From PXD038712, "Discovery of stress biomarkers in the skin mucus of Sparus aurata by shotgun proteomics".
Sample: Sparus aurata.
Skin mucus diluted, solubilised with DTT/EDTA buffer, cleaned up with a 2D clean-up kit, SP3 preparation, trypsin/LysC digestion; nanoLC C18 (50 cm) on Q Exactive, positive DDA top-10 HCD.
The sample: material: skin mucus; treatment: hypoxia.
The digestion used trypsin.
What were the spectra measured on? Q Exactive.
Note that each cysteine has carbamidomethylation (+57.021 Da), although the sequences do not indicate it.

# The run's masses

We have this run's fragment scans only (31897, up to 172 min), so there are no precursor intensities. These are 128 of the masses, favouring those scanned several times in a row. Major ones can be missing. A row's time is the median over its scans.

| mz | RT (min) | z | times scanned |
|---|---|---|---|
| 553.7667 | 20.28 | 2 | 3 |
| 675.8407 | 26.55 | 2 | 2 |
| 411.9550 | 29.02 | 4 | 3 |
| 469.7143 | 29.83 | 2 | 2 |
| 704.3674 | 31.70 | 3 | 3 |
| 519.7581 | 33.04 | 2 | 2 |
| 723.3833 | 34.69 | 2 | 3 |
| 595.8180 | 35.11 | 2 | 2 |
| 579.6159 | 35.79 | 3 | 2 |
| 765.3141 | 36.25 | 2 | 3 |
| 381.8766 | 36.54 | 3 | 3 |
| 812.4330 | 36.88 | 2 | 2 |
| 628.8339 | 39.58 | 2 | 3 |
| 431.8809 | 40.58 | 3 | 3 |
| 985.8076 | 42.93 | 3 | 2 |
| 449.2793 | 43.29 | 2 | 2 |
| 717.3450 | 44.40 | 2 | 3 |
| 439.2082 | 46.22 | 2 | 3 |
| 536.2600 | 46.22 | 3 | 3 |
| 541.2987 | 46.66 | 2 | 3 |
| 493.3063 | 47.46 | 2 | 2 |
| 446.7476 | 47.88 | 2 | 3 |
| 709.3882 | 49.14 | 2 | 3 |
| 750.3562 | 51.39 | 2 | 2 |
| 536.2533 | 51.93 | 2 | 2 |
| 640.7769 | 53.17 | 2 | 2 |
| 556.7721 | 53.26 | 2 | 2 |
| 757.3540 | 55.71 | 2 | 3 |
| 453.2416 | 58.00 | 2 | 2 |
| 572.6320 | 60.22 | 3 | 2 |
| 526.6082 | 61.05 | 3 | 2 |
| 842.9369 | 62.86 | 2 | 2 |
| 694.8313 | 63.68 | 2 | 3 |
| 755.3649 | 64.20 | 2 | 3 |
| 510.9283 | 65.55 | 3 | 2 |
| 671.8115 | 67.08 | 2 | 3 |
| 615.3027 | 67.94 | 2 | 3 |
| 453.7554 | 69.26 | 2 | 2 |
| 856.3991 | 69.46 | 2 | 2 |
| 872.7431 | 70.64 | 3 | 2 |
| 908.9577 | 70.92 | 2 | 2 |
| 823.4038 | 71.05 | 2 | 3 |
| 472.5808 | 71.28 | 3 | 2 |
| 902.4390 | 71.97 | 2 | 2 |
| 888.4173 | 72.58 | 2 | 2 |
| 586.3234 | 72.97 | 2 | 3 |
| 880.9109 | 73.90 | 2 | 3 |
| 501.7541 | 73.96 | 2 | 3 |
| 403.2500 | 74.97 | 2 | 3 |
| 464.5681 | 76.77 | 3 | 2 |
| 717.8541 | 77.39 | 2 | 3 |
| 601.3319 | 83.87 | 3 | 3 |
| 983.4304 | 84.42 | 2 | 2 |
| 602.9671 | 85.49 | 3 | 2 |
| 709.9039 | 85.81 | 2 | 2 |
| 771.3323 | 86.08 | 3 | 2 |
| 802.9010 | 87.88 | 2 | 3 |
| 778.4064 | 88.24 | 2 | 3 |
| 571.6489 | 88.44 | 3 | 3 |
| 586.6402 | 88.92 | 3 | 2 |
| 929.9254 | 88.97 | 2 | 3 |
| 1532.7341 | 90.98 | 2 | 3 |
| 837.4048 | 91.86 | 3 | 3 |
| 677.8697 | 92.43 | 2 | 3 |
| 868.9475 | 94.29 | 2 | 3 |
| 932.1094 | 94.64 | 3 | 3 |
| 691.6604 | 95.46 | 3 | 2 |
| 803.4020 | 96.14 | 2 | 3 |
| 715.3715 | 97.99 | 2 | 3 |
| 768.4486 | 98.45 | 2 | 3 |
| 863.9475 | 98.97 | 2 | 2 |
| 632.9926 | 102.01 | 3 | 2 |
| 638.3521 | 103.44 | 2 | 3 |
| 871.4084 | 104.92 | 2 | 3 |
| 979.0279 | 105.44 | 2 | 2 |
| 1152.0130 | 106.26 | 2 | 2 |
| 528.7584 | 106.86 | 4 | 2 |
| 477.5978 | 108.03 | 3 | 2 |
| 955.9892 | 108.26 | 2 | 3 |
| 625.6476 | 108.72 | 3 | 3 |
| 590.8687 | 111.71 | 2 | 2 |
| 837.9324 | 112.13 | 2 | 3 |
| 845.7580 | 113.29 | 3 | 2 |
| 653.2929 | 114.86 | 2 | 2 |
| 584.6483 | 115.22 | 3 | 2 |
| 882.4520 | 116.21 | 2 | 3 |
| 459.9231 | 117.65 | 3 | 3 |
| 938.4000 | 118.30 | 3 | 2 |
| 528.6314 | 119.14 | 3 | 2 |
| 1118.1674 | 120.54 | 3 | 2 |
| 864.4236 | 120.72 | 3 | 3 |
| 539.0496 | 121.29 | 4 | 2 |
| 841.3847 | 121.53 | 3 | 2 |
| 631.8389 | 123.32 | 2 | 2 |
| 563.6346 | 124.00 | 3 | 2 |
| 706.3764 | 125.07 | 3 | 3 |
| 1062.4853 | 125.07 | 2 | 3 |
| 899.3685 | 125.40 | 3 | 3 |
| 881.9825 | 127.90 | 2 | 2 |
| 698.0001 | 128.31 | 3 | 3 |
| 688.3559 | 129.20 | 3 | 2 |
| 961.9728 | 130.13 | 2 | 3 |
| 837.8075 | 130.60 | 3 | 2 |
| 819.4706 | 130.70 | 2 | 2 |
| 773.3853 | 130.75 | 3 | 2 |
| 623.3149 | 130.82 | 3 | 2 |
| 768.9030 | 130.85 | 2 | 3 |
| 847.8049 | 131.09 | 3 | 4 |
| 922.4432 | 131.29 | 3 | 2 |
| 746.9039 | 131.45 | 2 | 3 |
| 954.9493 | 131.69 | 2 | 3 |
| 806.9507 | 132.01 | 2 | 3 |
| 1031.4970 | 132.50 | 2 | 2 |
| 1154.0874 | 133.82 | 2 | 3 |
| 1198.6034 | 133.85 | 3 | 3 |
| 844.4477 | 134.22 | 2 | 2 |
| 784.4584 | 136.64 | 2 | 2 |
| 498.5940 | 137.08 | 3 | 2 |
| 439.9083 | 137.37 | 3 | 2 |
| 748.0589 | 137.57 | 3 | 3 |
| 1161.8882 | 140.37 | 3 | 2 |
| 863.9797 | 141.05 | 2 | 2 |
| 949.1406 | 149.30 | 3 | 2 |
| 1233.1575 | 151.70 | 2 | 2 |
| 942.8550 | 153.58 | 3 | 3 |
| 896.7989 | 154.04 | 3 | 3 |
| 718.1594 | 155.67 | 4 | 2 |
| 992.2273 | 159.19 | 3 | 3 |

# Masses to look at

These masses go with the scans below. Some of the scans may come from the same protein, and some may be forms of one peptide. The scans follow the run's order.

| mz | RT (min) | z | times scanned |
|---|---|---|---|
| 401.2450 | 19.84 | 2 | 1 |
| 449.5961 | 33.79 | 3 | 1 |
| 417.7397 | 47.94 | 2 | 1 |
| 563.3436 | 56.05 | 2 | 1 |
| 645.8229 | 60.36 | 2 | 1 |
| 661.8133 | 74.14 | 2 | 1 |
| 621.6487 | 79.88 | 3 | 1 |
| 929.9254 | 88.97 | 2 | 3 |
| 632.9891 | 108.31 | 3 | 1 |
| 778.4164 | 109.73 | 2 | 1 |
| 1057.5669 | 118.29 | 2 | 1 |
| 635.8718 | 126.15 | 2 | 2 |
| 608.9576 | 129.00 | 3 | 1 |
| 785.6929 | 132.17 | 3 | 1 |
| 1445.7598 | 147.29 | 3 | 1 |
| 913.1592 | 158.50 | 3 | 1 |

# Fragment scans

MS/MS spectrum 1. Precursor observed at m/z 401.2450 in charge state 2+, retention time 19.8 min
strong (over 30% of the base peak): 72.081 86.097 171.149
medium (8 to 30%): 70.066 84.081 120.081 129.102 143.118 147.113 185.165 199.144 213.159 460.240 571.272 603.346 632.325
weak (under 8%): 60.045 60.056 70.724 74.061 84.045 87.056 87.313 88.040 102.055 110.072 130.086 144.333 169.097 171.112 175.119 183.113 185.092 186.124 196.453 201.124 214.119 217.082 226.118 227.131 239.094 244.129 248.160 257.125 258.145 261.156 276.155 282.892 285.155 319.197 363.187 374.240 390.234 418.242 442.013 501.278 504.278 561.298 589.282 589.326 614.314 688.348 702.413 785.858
Suggested sequence: VVVNAATK
Probability correct: 99%
Protein: START domain-containing protein 10 (stard14, A0A671UNT3)
Fragment ions: 147.113 is y1 +K | 248.160 is y2 +T | 319.197 is y3 +A | 390.234 is y4 +A | 504.278 is y5 +N | 603.346 is y6 +V | 702.413 is y7 +V | 199.144 is b2 +VV | 129.102 is y1-18 | 130.086 is y1-17 | 244.129 is y5-17(2+) | 171.149 is a2 | 186.124 is int. VN-28 | 214.119 is int. VN | 257.125 is int. NAA | 285.155 is int. VNA | 72.081 is Imm-V | 74.061 is Imm-T | 84.081 is Imm-K-17 | 87.056 is Imm-N

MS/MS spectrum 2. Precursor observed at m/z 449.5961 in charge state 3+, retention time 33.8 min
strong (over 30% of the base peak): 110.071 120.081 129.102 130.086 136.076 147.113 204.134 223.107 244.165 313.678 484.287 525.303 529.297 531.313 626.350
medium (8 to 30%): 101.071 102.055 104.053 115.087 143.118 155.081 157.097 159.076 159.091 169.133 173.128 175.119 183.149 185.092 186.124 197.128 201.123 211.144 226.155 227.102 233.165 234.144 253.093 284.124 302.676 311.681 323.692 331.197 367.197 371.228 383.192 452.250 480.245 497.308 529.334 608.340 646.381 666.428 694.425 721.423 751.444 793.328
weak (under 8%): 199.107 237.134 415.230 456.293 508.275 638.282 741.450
Suggested sequence: KIPEGPVPPSTPK
Probability correct: 98%
Protein: Beta-galactosidase (GLB1, A0A671UKD2)
Fragment ions: 147.113 is y1 +K | 244.165 is y2 +P | 529.297 is y5 +PST | 626.350 is y6 +P | 313.678 is y6(2+) | 525.303 is b5 | 311.681 is b6(2+) +P | 721.423 is b7 +V | 129.102 is y1-18 | 130.086 is y1-17 | 226.155 is y2-18 | 608.340 is y6-18 | 508.275 is b5-17 | 302.676 is b6-18(2+) | 497.308 is a5 | 284.124 is int. PEG | 383.192 is int. EGPV | 480.245 is int. PEGPV | 102.055 is Imm-E

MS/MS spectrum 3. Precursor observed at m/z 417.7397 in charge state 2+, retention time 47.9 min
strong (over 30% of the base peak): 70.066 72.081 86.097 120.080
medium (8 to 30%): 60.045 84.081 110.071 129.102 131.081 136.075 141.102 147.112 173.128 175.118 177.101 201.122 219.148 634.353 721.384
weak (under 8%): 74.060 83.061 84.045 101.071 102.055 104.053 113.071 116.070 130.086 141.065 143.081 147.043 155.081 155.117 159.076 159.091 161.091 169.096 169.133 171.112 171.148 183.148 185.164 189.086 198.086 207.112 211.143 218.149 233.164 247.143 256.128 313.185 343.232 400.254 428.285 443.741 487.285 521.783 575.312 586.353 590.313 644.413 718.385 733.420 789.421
Suggested sequence: LSFSGPVK
Probability correct: 99%
Protein: Beta-galactosidase (GLB1, A0A671UKD2)
Fragment ions: 147.112 is y1 +K | 343.232 is y3 +PV | 400.254 is y4 +G | 487.285 is y5 +S | 634.353 is y6 +F | 721.384 is y7 +S | 201.122 is b2 +LS | 129.102 is y1-18 | 130.086 is y1-17 | 173.128 is a2 | 155.081 is int. GP | 60.045 is Imm-S | 70.066 is Imm-P | 72.081 is Imm-V | 84.081 is Imm-K-17 | 86.097 is Imm-L/I | 120.080 is Imm-F

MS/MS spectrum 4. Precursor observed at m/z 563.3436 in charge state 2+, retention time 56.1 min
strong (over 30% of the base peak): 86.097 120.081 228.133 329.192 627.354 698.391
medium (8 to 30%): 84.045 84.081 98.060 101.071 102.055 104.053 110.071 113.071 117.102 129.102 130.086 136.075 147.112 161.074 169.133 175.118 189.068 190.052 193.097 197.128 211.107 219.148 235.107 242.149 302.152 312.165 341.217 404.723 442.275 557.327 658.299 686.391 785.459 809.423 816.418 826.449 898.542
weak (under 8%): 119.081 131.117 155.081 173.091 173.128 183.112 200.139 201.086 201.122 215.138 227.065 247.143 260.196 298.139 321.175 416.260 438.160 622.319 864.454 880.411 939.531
Suggested sequence: VQLVQAAIQR
Probability correct: 90%
Protein: Microtubule actin crosslinking factor 1 (MACF1, A0A671XCI9)
Fragment ions: 175.118 is y1 +R | 416.260 is y3 +IQ | 686.391 is y6 +QAA | 785.459 is y7 +V | 898.542 is y8 +L | 228.133 is b2 +VQ | 341.217 is b3 +L | 211.107 is b2-17 | 200.139 is a2 | 84.045 is Imm-Q-17 | 86.097 is Imm-L/I | 101.071 is Imm-Q
Likely also present: GMLQAGQIPGR/2 at m/z 564.30, with 189.068 is b2 | 302.152 is b3 | 329.192 is y3 | 442.275 is y4 | 627.354 is y6 | 698.391 is y7 | 826.449 is y8 | 939.531 is y9

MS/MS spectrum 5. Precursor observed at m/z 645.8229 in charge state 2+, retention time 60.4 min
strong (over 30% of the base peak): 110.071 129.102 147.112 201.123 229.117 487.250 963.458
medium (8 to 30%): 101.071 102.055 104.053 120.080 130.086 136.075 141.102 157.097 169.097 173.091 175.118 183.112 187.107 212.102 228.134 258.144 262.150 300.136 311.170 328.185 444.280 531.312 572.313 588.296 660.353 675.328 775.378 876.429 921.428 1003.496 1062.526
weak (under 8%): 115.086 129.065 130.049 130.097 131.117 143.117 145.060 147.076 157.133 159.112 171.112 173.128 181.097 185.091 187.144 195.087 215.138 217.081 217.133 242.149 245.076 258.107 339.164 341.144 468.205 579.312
Suggested sequence: DLVSTDESPSLK
Probability correct: 99%
Protein: Microtubule actin crosslinking factor 1 (MACF1, A0A671XCI9)
Fragment ions: 147.112 is y1 +K | 444.280 is y4 +PSL | 531.312 is y5 +S | 660.353 is y6 +E | 775.378 is y7 +D | 876.429 is y8 +T | 963.458 is y9 +S | 1062.526 is y10 +V | 229.117 is b2 +DL | 328.185 is b3 +V | 129.102 is y1-18 | 130.086 is y1-17 | 201.123 is a2 | 157.097 is int. SP-28 | 159.112 is int. VS-28 | 169.097 is int. VS-18 | 185.091 is int. SP | 187.107 is int. VS | 217.081 is int. TD | 245.076 is int. DE | 102.055 is Imm-E

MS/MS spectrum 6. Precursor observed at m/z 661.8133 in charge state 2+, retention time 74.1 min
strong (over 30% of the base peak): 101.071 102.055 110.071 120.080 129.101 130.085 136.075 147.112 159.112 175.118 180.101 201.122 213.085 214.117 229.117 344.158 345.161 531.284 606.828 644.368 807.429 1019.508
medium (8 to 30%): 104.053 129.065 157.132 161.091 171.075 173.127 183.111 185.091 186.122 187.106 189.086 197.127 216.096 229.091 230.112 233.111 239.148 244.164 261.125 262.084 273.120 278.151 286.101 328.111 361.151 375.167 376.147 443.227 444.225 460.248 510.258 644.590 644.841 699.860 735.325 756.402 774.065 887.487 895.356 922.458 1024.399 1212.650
Suggested sequence: TSDPDYLAAVDR
Probability correct: 99%
Protein: Beta-galactosidase (GLB1, A0A671UKD2)
Fragment ions: 175.118 is y1 +R | 460.248 is y4 +AVD | 531.284 is y5 +A | 644.368 is y6 +L | 807.429 is y7 +Y | 922.458 is y8 +D | 1019.508 is y9 +P | 510.258 is y9(2+) | 189.086 is b2 +TS | 273.120 is y2-17 | 171.075 is b2-18 | 286.101 is b3-18 | 161.091 is a2 | 328.111 is int. DPD | 376.147 is int. PDY | 136.075 is Imm-Y

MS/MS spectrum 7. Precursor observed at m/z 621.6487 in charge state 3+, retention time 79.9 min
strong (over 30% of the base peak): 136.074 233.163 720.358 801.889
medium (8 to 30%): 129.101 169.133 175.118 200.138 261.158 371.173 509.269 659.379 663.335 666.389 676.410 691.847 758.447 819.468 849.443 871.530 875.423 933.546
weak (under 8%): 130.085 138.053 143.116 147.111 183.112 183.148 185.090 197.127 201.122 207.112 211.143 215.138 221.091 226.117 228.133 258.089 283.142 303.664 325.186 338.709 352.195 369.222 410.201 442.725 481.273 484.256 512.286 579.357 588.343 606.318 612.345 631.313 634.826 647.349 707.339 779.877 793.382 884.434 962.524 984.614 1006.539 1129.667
Suggested sequence: LFYGGGGGMGSGRPVTPPR
Probability correct: 99%
Protein: Serine/threonine-protein phosphatase (LOC115571047, A0A671YKY9)
Fragment ions: 175.118 is y1 +R | 369.222 is y3 +PP | 666.389 is y6 +PVT | 512.286 is y10(2+) | 606.318 is y12(2+) +GM | 634.826 is y13(2+) +G | 663.335 is y14(2+) +G | 691.847 is y15(2+) +G | 720.358 is y16(2+) +G | 801.889 is y17(2+) +Y | 875.423 is y18(2+) +F | 261.158 is b2 +LF | 352.195 is y3-17 | 325.186 is y6-17(2+) | 1006.539 is y10-17 | 793.382 is y17-17(2+) | 233.163 is a2 | 169.133 is int. PV-28 | 183.112 is int. VT-18 | 197.127 is int. PV | 201.122 is int. VT | 221.091 is int. YG | 136.074 is Imm-Y

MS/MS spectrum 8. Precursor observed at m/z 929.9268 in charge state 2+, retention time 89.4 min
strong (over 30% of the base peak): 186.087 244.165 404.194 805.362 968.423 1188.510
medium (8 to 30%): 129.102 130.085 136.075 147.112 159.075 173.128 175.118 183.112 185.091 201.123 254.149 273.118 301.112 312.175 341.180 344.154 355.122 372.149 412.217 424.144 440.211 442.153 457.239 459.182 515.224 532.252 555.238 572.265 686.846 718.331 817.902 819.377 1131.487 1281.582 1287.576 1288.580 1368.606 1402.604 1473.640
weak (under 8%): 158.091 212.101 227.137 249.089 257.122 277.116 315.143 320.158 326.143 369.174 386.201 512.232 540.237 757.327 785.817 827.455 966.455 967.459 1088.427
Suggested sequence: LSANADVGYYSWQCPK
Probability correct: 99%
Protein: START domain-containing protein 10 (stard14, A0A671UNT3)
Fragment ions: 147.112 is y1 +K | 244.165 is y2 +P | 404.194 is y3 +C | 532.252 is y4 +Q | 718.331 is y5 +W | 805.362 is y6 +S | 968.423 is y7 +Y | 1131.487 is y8 +Y | 1188.510 is y9 +G | 1287.576 is y10 +V | 1402.604 is y11 +D | 1473.640 is y12 +A | 201.123 is b2 +LS | 386.201 is b4 +AN | 457.239 is b5 +A | 572.265 is b6 +D | 129.102 is y1-18 | 130.085 is y1-17 | 227.137 is y2-17 | 515.224 is y4-17 | 183.112 is b2-18 | 254.149 is b3-18 | 369.174 is b4-17 | 440.211 is b5-17 | 555.238 is b6-17 | 173.128 is a2 | 158.091 is int. AN-28 | 159.075 is int. SA | 186.087 is int. AN | 257.122 is int. ANA | 273.118 is int. SAN | 301.112 is int. NAD | 315.143 is int. WQ | 320.158 is int. VGY | 344.154 is int. SANA | 372.149 is int. ANAD | 136.075 is Imm-Y | 1288.580 is y10 isotope

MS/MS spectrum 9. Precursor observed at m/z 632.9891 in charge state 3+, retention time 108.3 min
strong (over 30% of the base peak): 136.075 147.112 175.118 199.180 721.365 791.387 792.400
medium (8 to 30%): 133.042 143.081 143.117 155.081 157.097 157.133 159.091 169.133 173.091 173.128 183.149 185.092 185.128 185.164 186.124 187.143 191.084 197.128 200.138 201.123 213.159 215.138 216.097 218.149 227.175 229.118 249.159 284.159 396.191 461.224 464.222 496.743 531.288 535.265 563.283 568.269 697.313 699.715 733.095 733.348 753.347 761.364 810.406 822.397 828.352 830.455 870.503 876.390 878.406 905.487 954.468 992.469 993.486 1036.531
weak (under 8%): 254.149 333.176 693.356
Suggested sequence: EHGATSLGPAALASVAMASR
Probability correct: 90%
Protein: VWFA domain-containing protein (A0A671VD88)
Fragment ions: 175.118 is y1 +R | 535.265 is y5 | 721.365 is y7 +SV | 792.400 is y8 +A | 905.487 is y9 +L | 753.347 is b8 | 461.224 is b10(2+) +PA | 992.469 is b11 +A | 496.743 is b11(2+)

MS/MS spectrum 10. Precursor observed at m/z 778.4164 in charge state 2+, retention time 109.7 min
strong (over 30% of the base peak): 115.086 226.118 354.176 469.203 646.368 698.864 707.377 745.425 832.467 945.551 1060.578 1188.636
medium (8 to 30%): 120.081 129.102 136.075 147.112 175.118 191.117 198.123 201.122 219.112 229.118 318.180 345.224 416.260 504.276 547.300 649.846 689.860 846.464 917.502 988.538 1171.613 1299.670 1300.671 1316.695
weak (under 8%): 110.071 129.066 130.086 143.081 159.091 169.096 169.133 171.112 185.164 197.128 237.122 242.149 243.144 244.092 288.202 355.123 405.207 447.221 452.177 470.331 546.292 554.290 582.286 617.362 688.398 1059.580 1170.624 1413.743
Suggested sequence: AAPQQDLSVVMAGIR
Probability correct: 99%
Protein: Keratin, type I cytoskeletal 13-like (LOC115576000, A0A671WK39) (or a close relative)
Fragment ions: 175.118 is y1 +R | 288.202 is y2 +I | 345.224 is y3 +G | 416.260 is y4 +A | 547.300 is y5 +M | 646.368 is y6 +V | 832.467 is y8 +SV | 945.551 is y9 +L | 1060.578 is y10 +D | 1188.636 is y11 +Q | 1316.695 is y12 +Q | 1413.743 is y13 +P | 707.377 is y13(2+) | 143.081 is b2 +AA | 1170.624 is y11-18 | 1171.613 is y11-17 | 1299.670 is y12-17 | 649.846 is y12-18(2+) | 698.864 is y13-17(2+) | 115.086 is a2 | 129.066 is int. AG | 169.096 is int. AP | 171.112 is int. GI | 198.123 is int. PQ-28 | 201.122 is int. LS | 226.118 is int. PQ | 229.118 is int. DL | 242.149 is int. AGI | 244.092 is int. QD | 354.176 is int. PQQ | 469.203 is int. PQQD | 582.286 is int. PQQDL | 1300.671 is y12-17 isotope

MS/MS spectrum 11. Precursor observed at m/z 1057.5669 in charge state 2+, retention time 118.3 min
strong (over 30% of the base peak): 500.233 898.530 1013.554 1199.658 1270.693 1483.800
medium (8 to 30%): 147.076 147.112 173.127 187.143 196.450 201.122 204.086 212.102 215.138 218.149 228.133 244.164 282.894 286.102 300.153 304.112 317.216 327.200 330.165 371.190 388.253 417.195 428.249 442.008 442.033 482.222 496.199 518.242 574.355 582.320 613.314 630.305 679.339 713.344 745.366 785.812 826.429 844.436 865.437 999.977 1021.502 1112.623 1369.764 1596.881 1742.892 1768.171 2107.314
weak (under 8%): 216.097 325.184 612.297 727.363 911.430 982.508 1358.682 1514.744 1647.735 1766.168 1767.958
Suggested sequence: TISSELNVASVDPNLSVAVAK
Probability correct: 99%
Protein: Conserved oligomeric Golgi complex subunit 5 (COG5, A0A671VF63)
Fragment ions: 147.112 is y1 +K | 218.149 is y2 +A | 317.216 is y3 +V | 388.253 is y4 +A | 574.355 is y6 +SV | 898.530 is y9 +PNL | 1013.554 is y10 +D | 1112.623 is y11 +V | 1199.658 is y12 +S | 1270.693 is y13 +A | 1369.764 is y14 +V | 1483.800 is y15 +N | 1596.881 is y16 +L | 215.138 is b2 +TI | 518.242 is b5 +SSE | 745.366 is b7 +LN | 844.436 is b8 +V | 201.122 is y2-17 | 371.190 is b4-18 | 500.233 is b5-18 | 613.314 is b6-18 | 727.363 is b7-18 | 826.429 is b8-18 | 187.143 is a2 | 212.102 is int. PN | 228.133 is int. LN | 286.102 is int. SSE-18 | 304.112 is int. SSE | 325.184 is int. PNL | 327.200 is int. LNV | 330.165 is int. SEL | 417.195 is int. ISSE | 582.320 is int. PNLSVA

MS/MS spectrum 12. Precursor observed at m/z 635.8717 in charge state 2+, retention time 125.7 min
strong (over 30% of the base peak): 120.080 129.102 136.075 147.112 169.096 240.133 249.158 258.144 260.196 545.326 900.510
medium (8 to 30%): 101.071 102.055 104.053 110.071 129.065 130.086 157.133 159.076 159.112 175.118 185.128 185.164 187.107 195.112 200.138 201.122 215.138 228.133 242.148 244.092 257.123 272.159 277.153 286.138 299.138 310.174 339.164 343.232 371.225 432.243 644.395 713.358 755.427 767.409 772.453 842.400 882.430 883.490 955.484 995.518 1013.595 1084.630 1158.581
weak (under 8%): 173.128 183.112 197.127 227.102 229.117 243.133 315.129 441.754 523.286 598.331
Suggested sequence: VSAIQQVLGDLK
Probability correct: 99%
Protein: Prefoldin subunit 4 (PFDN4, A0A671U007)
Fragment ions: 147.112 is y1 +K | 260.196 is y2 +L | 432.243 is y4 +GD | 545.326 is y5 +L | 644.395 is y6 +V | 772.453 is y7 +Q | 900.510 is y8 +Q | 1013.595 is y9 +I | 1084.630 is y10 +A | 187.107 is b2 +VS | 258.144 is b3 +A | 371.225 is b4 +I | 129.102 is y1-18 | 130.086 is y1-17 | 755.427 is y7-17 | 883.490 is y8-17 | 441.754 is y8-18(2+) | 169.096 is b2-18 | 240.133 is b3-18 | 159.112 is a2 | 343.232 is a4 | 272.159 is int. SAI | 286.138 is int. LGD | 101.071 is Imm-Q
Likely also present: IYLDMLNVYK/2 at m/z 636.34, with 277.153 is b2 | 310.174 is y2 | 523.286 is y4 | 767.409 is y6 | 882.430 is y7 | 995.518 is y8 | 1158.581 is y9

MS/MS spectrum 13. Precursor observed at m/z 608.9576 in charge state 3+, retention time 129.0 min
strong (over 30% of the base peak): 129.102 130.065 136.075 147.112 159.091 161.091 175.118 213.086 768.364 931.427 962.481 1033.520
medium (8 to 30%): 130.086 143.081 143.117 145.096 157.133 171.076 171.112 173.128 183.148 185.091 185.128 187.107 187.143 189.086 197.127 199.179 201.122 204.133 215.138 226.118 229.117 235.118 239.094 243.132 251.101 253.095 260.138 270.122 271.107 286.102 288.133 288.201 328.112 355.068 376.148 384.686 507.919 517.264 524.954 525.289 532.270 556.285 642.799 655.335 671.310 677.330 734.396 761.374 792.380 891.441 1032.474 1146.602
Compared with scan 6, this peptide measures about 502.24 Da heavier. Recurring here: that scan's b2. Shifted by that mass, divided by the ion's charge: scan 6's y4 to 962.481 (y8 here), y5 to 1033.520 (y9 here), y6 to 1146.602 (y10 here), y9(2+) to 761.374 (y13(2+) here).
Suggested sequence: TSDPDYLAAVDRWMGK
Probability correct: 99%
Protein: Beta-galactosidase (GLB1, A0A671UKD2)
Fragment ions: 147.112 is y1 +K | 204.133 is y2 +G | 792.380 is y6 | 891.441 is y7 +V | 962.481 is y8 +A | 1033.520 is y9 +A | 517.264 is y9(2+) | 1146.602 is y10 +L | 655.335 is y11(2+) +Y | 761.374 is y13(2+) +PD | 507.919 is y13(3+) | 189.086 is b2 +TS | 129.102 is y1-18 | 130.086 is y1-17 | 187.107 is y2-17 | 171.076 is b2-18 | 286.102 is b3-18 | 161.091 is a2 | 328.112 is int. DPD | 376.148 is int. PDY | 136.075 is Imm-Y | 159.091 is Imm-W

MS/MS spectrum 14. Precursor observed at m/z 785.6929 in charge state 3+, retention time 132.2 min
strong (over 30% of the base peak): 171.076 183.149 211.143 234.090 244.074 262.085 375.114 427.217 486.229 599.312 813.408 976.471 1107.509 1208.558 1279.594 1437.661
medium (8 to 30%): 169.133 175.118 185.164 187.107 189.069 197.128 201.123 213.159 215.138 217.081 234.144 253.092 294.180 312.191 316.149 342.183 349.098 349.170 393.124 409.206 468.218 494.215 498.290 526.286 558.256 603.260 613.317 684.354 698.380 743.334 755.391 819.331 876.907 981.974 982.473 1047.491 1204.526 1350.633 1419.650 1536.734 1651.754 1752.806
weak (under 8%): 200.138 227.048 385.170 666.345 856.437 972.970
Suggested sequence: CTMPITDVSAATMYDVLHDSK
Probability correct: 99%
Protein: START domain-containing protein 10 (stard14, A0A671UNT3)
Fragment ions: 234.144 is y2 +SK | 349.170 is y3 +D | 486.229 is y4 +H | 599.312 is y5 +L | 698.380 is y6 +V | 813.408 is y7 +D | 976.471 is y8 +Y | 1107.509 is y9 +M | 1208.558 is y10 +T | 1279.594 is y11 +A | 1350.633 is y12 +A | 1437.661 is y13 +S | 1536.734 is y14 +V | 1651.754 is y15 +D | 1752.806 is y16 +T | 876.907 is y16(2+) | 981.974 is y18(2+) +PI | 1047.491 is y19(2+) +M | 262.085 is b2 +CT | 393.124 is b3 +M | 603.260 is b5 +PI | 819.331 is b7 +TD | 468.218 is y4-18 | 1419.650 is y13-18 | 972.970 is y18-18(2+) | 244.074 is b2-18 | 375.114 is b3-18 | 234.090 is a2 | 183.149 is int. PI-28 | 185.164 is int. VL-28 | 187.107 is int. VS | 197.128 is int. IT-18 | 211.143 is int. PI | 213.159 is int. VL | 215.138 is int. IT | 217.081 is int. TD | 253.092 is int. HD | 294.180 is int. PIT-18 | 312.191 is int. PIT | 316.149 is int. TDV | 342.183 is int. MPI | 427.217 is int. PITD | 526.286 is int. PITDV | 613.317 is int. PITDVS | 982.473 is y18(2+) isotope

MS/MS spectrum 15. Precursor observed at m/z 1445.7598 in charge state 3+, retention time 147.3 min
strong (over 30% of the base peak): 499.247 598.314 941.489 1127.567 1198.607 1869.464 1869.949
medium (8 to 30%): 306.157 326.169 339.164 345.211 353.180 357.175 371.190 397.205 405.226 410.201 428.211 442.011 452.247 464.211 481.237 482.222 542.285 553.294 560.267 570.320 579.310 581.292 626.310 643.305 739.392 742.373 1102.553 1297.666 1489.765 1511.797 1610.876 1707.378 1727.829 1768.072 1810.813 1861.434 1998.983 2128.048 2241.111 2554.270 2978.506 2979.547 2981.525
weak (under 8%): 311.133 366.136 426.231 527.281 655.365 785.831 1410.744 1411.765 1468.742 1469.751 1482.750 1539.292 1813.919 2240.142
Suggested sequence: AAVEQVPVEAYTVPLSQAEILQEGSDVTLVAWGTQIHVMR
Probability correct: 90%
Protein: 2-oxoisovalerate dehydrogenase subunit beta, mitochondrial (BCKDHB, A0A671WER6)
Fragment ions: 306.157 is y2 +MR | 405.226 is y3 +V | 542.285 is y4 +H | 655.365 is y5 +I | 941.489 is y8 +GTQ | 1127.567 is y9 +W | 1198.607 is y10 +A | 1297.666 is y11 +V | 1410.744 is y12 +L | 1511.797 is y13 +T | 1610.876 is y14 +V | 1869.949 is y17 +GSD | 1998.983 is y18 +E | 2240.142 is y20 +LQ | 2978.506 is y27 | 1489.765 is y27(2+) | 1539.292 is y28(2+) +V | 1869.464 is y34(2+) | 371.190 is b4 | 499.247 is b5 +Q | 598.314 is b6 +V | 353.180 is b4-18 | 481.237 is b5-18 | 482.222 is b5-17 | 581.292 is b6-17 | 570.320 is a6 | 326.169 is int. PVE | 339.164 is int. VEQ-18 | 357.175 is int. VEQ | 397.205 is int. PVEA | 426.231 is int. PLSQ | 428.211 is int. AVEQ | 560.267 is int. PVEAY | 626.310 is int. PLSQAE

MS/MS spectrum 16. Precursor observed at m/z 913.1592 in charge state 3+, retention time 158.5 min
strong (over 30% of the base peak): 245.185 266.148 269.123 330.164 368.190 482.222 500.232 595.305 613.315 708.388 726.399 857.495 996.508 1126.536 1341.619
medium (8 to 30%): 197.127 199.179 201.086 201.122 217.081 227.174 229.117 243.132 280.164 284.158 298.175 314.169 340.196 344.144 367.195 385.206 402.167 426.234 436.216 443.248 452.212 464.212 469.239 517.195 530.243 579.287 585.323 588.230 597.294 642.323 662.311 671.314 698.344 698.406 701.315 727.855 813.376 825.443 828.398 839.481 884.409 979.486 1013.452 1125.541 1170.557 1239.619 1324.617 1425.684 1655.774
Suggested sequence: GNPVTQTANIESELAELLPSVTDLLL
Probability correct: 90%
Protein: Geranylgeranyl transferase type-2 subunit alpha (RABGGTA, A0A671TXI9)
Fragment ions: 245.185 is y2 +LL | 857.495 is y8 | 269.123 is b3 +GNP | 368.190 is b4 +V | 469.239 is b5 +T | 597.294 is b6 +Q | 698.344 is b7 +T | 996.508 is b10 +ANI | 1125.541 is b11 +E | 1341.619 is b13 +SE | 227.174 is y2-18 | 839.481 is y8-18 | 452.212 is b5-17 | 579.287 is b6-18 | 979.486 is b10-17 | 340.196 is a4 | 266.148 is int. PSV-18 | 280.164 is int. PVT-18 | 284.158 is int. PSV | 298.175 is int. PVT | 314.169 is int. ELA | 330.164 is int. IES | 385.206 is int. PSVT | 426.234 is int. PVTQ | 443.248 is int. TDLL | 500.232 is int. PSVTD | 613.315 is int. PSVTDL

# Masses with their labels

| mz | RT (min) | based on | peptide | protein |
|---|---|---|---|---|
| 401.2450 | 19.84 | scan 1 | VVVNAATK | stard14 |
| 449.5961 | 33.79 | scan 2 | KIPEGPVPPSTPK | GLB1 |
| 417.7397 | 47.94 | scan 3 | LSFSGPVK | GLB1 |
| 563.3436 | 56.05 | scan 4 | VQLVQAAIQR | MACF1 |
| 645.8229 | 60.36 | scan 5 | DLVSTDESPSLK | MACF1 |
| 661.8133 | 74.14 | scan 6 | TSDPDYLAAVDR | GLB1 |
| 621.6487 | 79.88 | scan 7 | LFYGGGGGMGSGRPVTPPR | Serine/threonine-protein phosphatase (A0A671YKY9) |
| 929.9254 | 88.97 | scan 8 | LSANADVGYYSWQCPK | stard14 |
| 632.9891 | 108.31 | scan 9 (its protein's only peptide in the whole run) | EHGATSLGPAALASVAMASR | VWFA domain-containing protein (A0A671VD88) (rests on one peptide) |
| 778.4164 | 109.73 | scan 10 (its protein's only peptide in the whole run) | AAPQQDLSVVMAGIR | Keratin, type I cytoskeletal 13-like (A0A671WK39) (or a close relative) (rests on one peptide) |
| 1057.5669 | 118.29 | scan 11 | TISSELNVASVDPNLSVAVAK | COG5 |
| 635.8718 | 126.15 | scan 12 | VSAIQQVLGDLK | PFDN4 |
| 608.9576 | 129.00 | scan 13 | TSDPDYLAAVDRWMGK | GLB1 |
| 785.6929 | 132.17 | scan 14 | CTMPITDVSAATMYDVLHDSK | stard14 |
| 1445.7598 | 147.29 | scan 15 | AAVEQVPVEAYTVPLSQAEILQEGSDVTLVAWGTQIHVMR | BCKDHB |
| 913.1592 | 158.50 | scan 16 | GNPVTQTANIESELAELLPSVTDLLL | RABGGTA |

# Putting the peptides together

- Scans 1, 8 and 14: 3 peptides of START domain-containing protein 10 (stard14, A0A671UNT3). These scans cover residues 58-78, 96-111 and 186-193 of its 267 residues.
- Scans 2, 3, 6 and 13: 4 peptides of Beta-galactosidase (GLB1, A0A671UKD2). These scans cover residues 153-168, 361-373 and 394-401 of its 657 residues.
- Scans 4 and 5: 2 peptides of Microtubule actin crosslinking factor 1 (MACF1, A0A671XCI9). These scans cover residues 2282-2293 and 3967-3976 of its 5711 residues.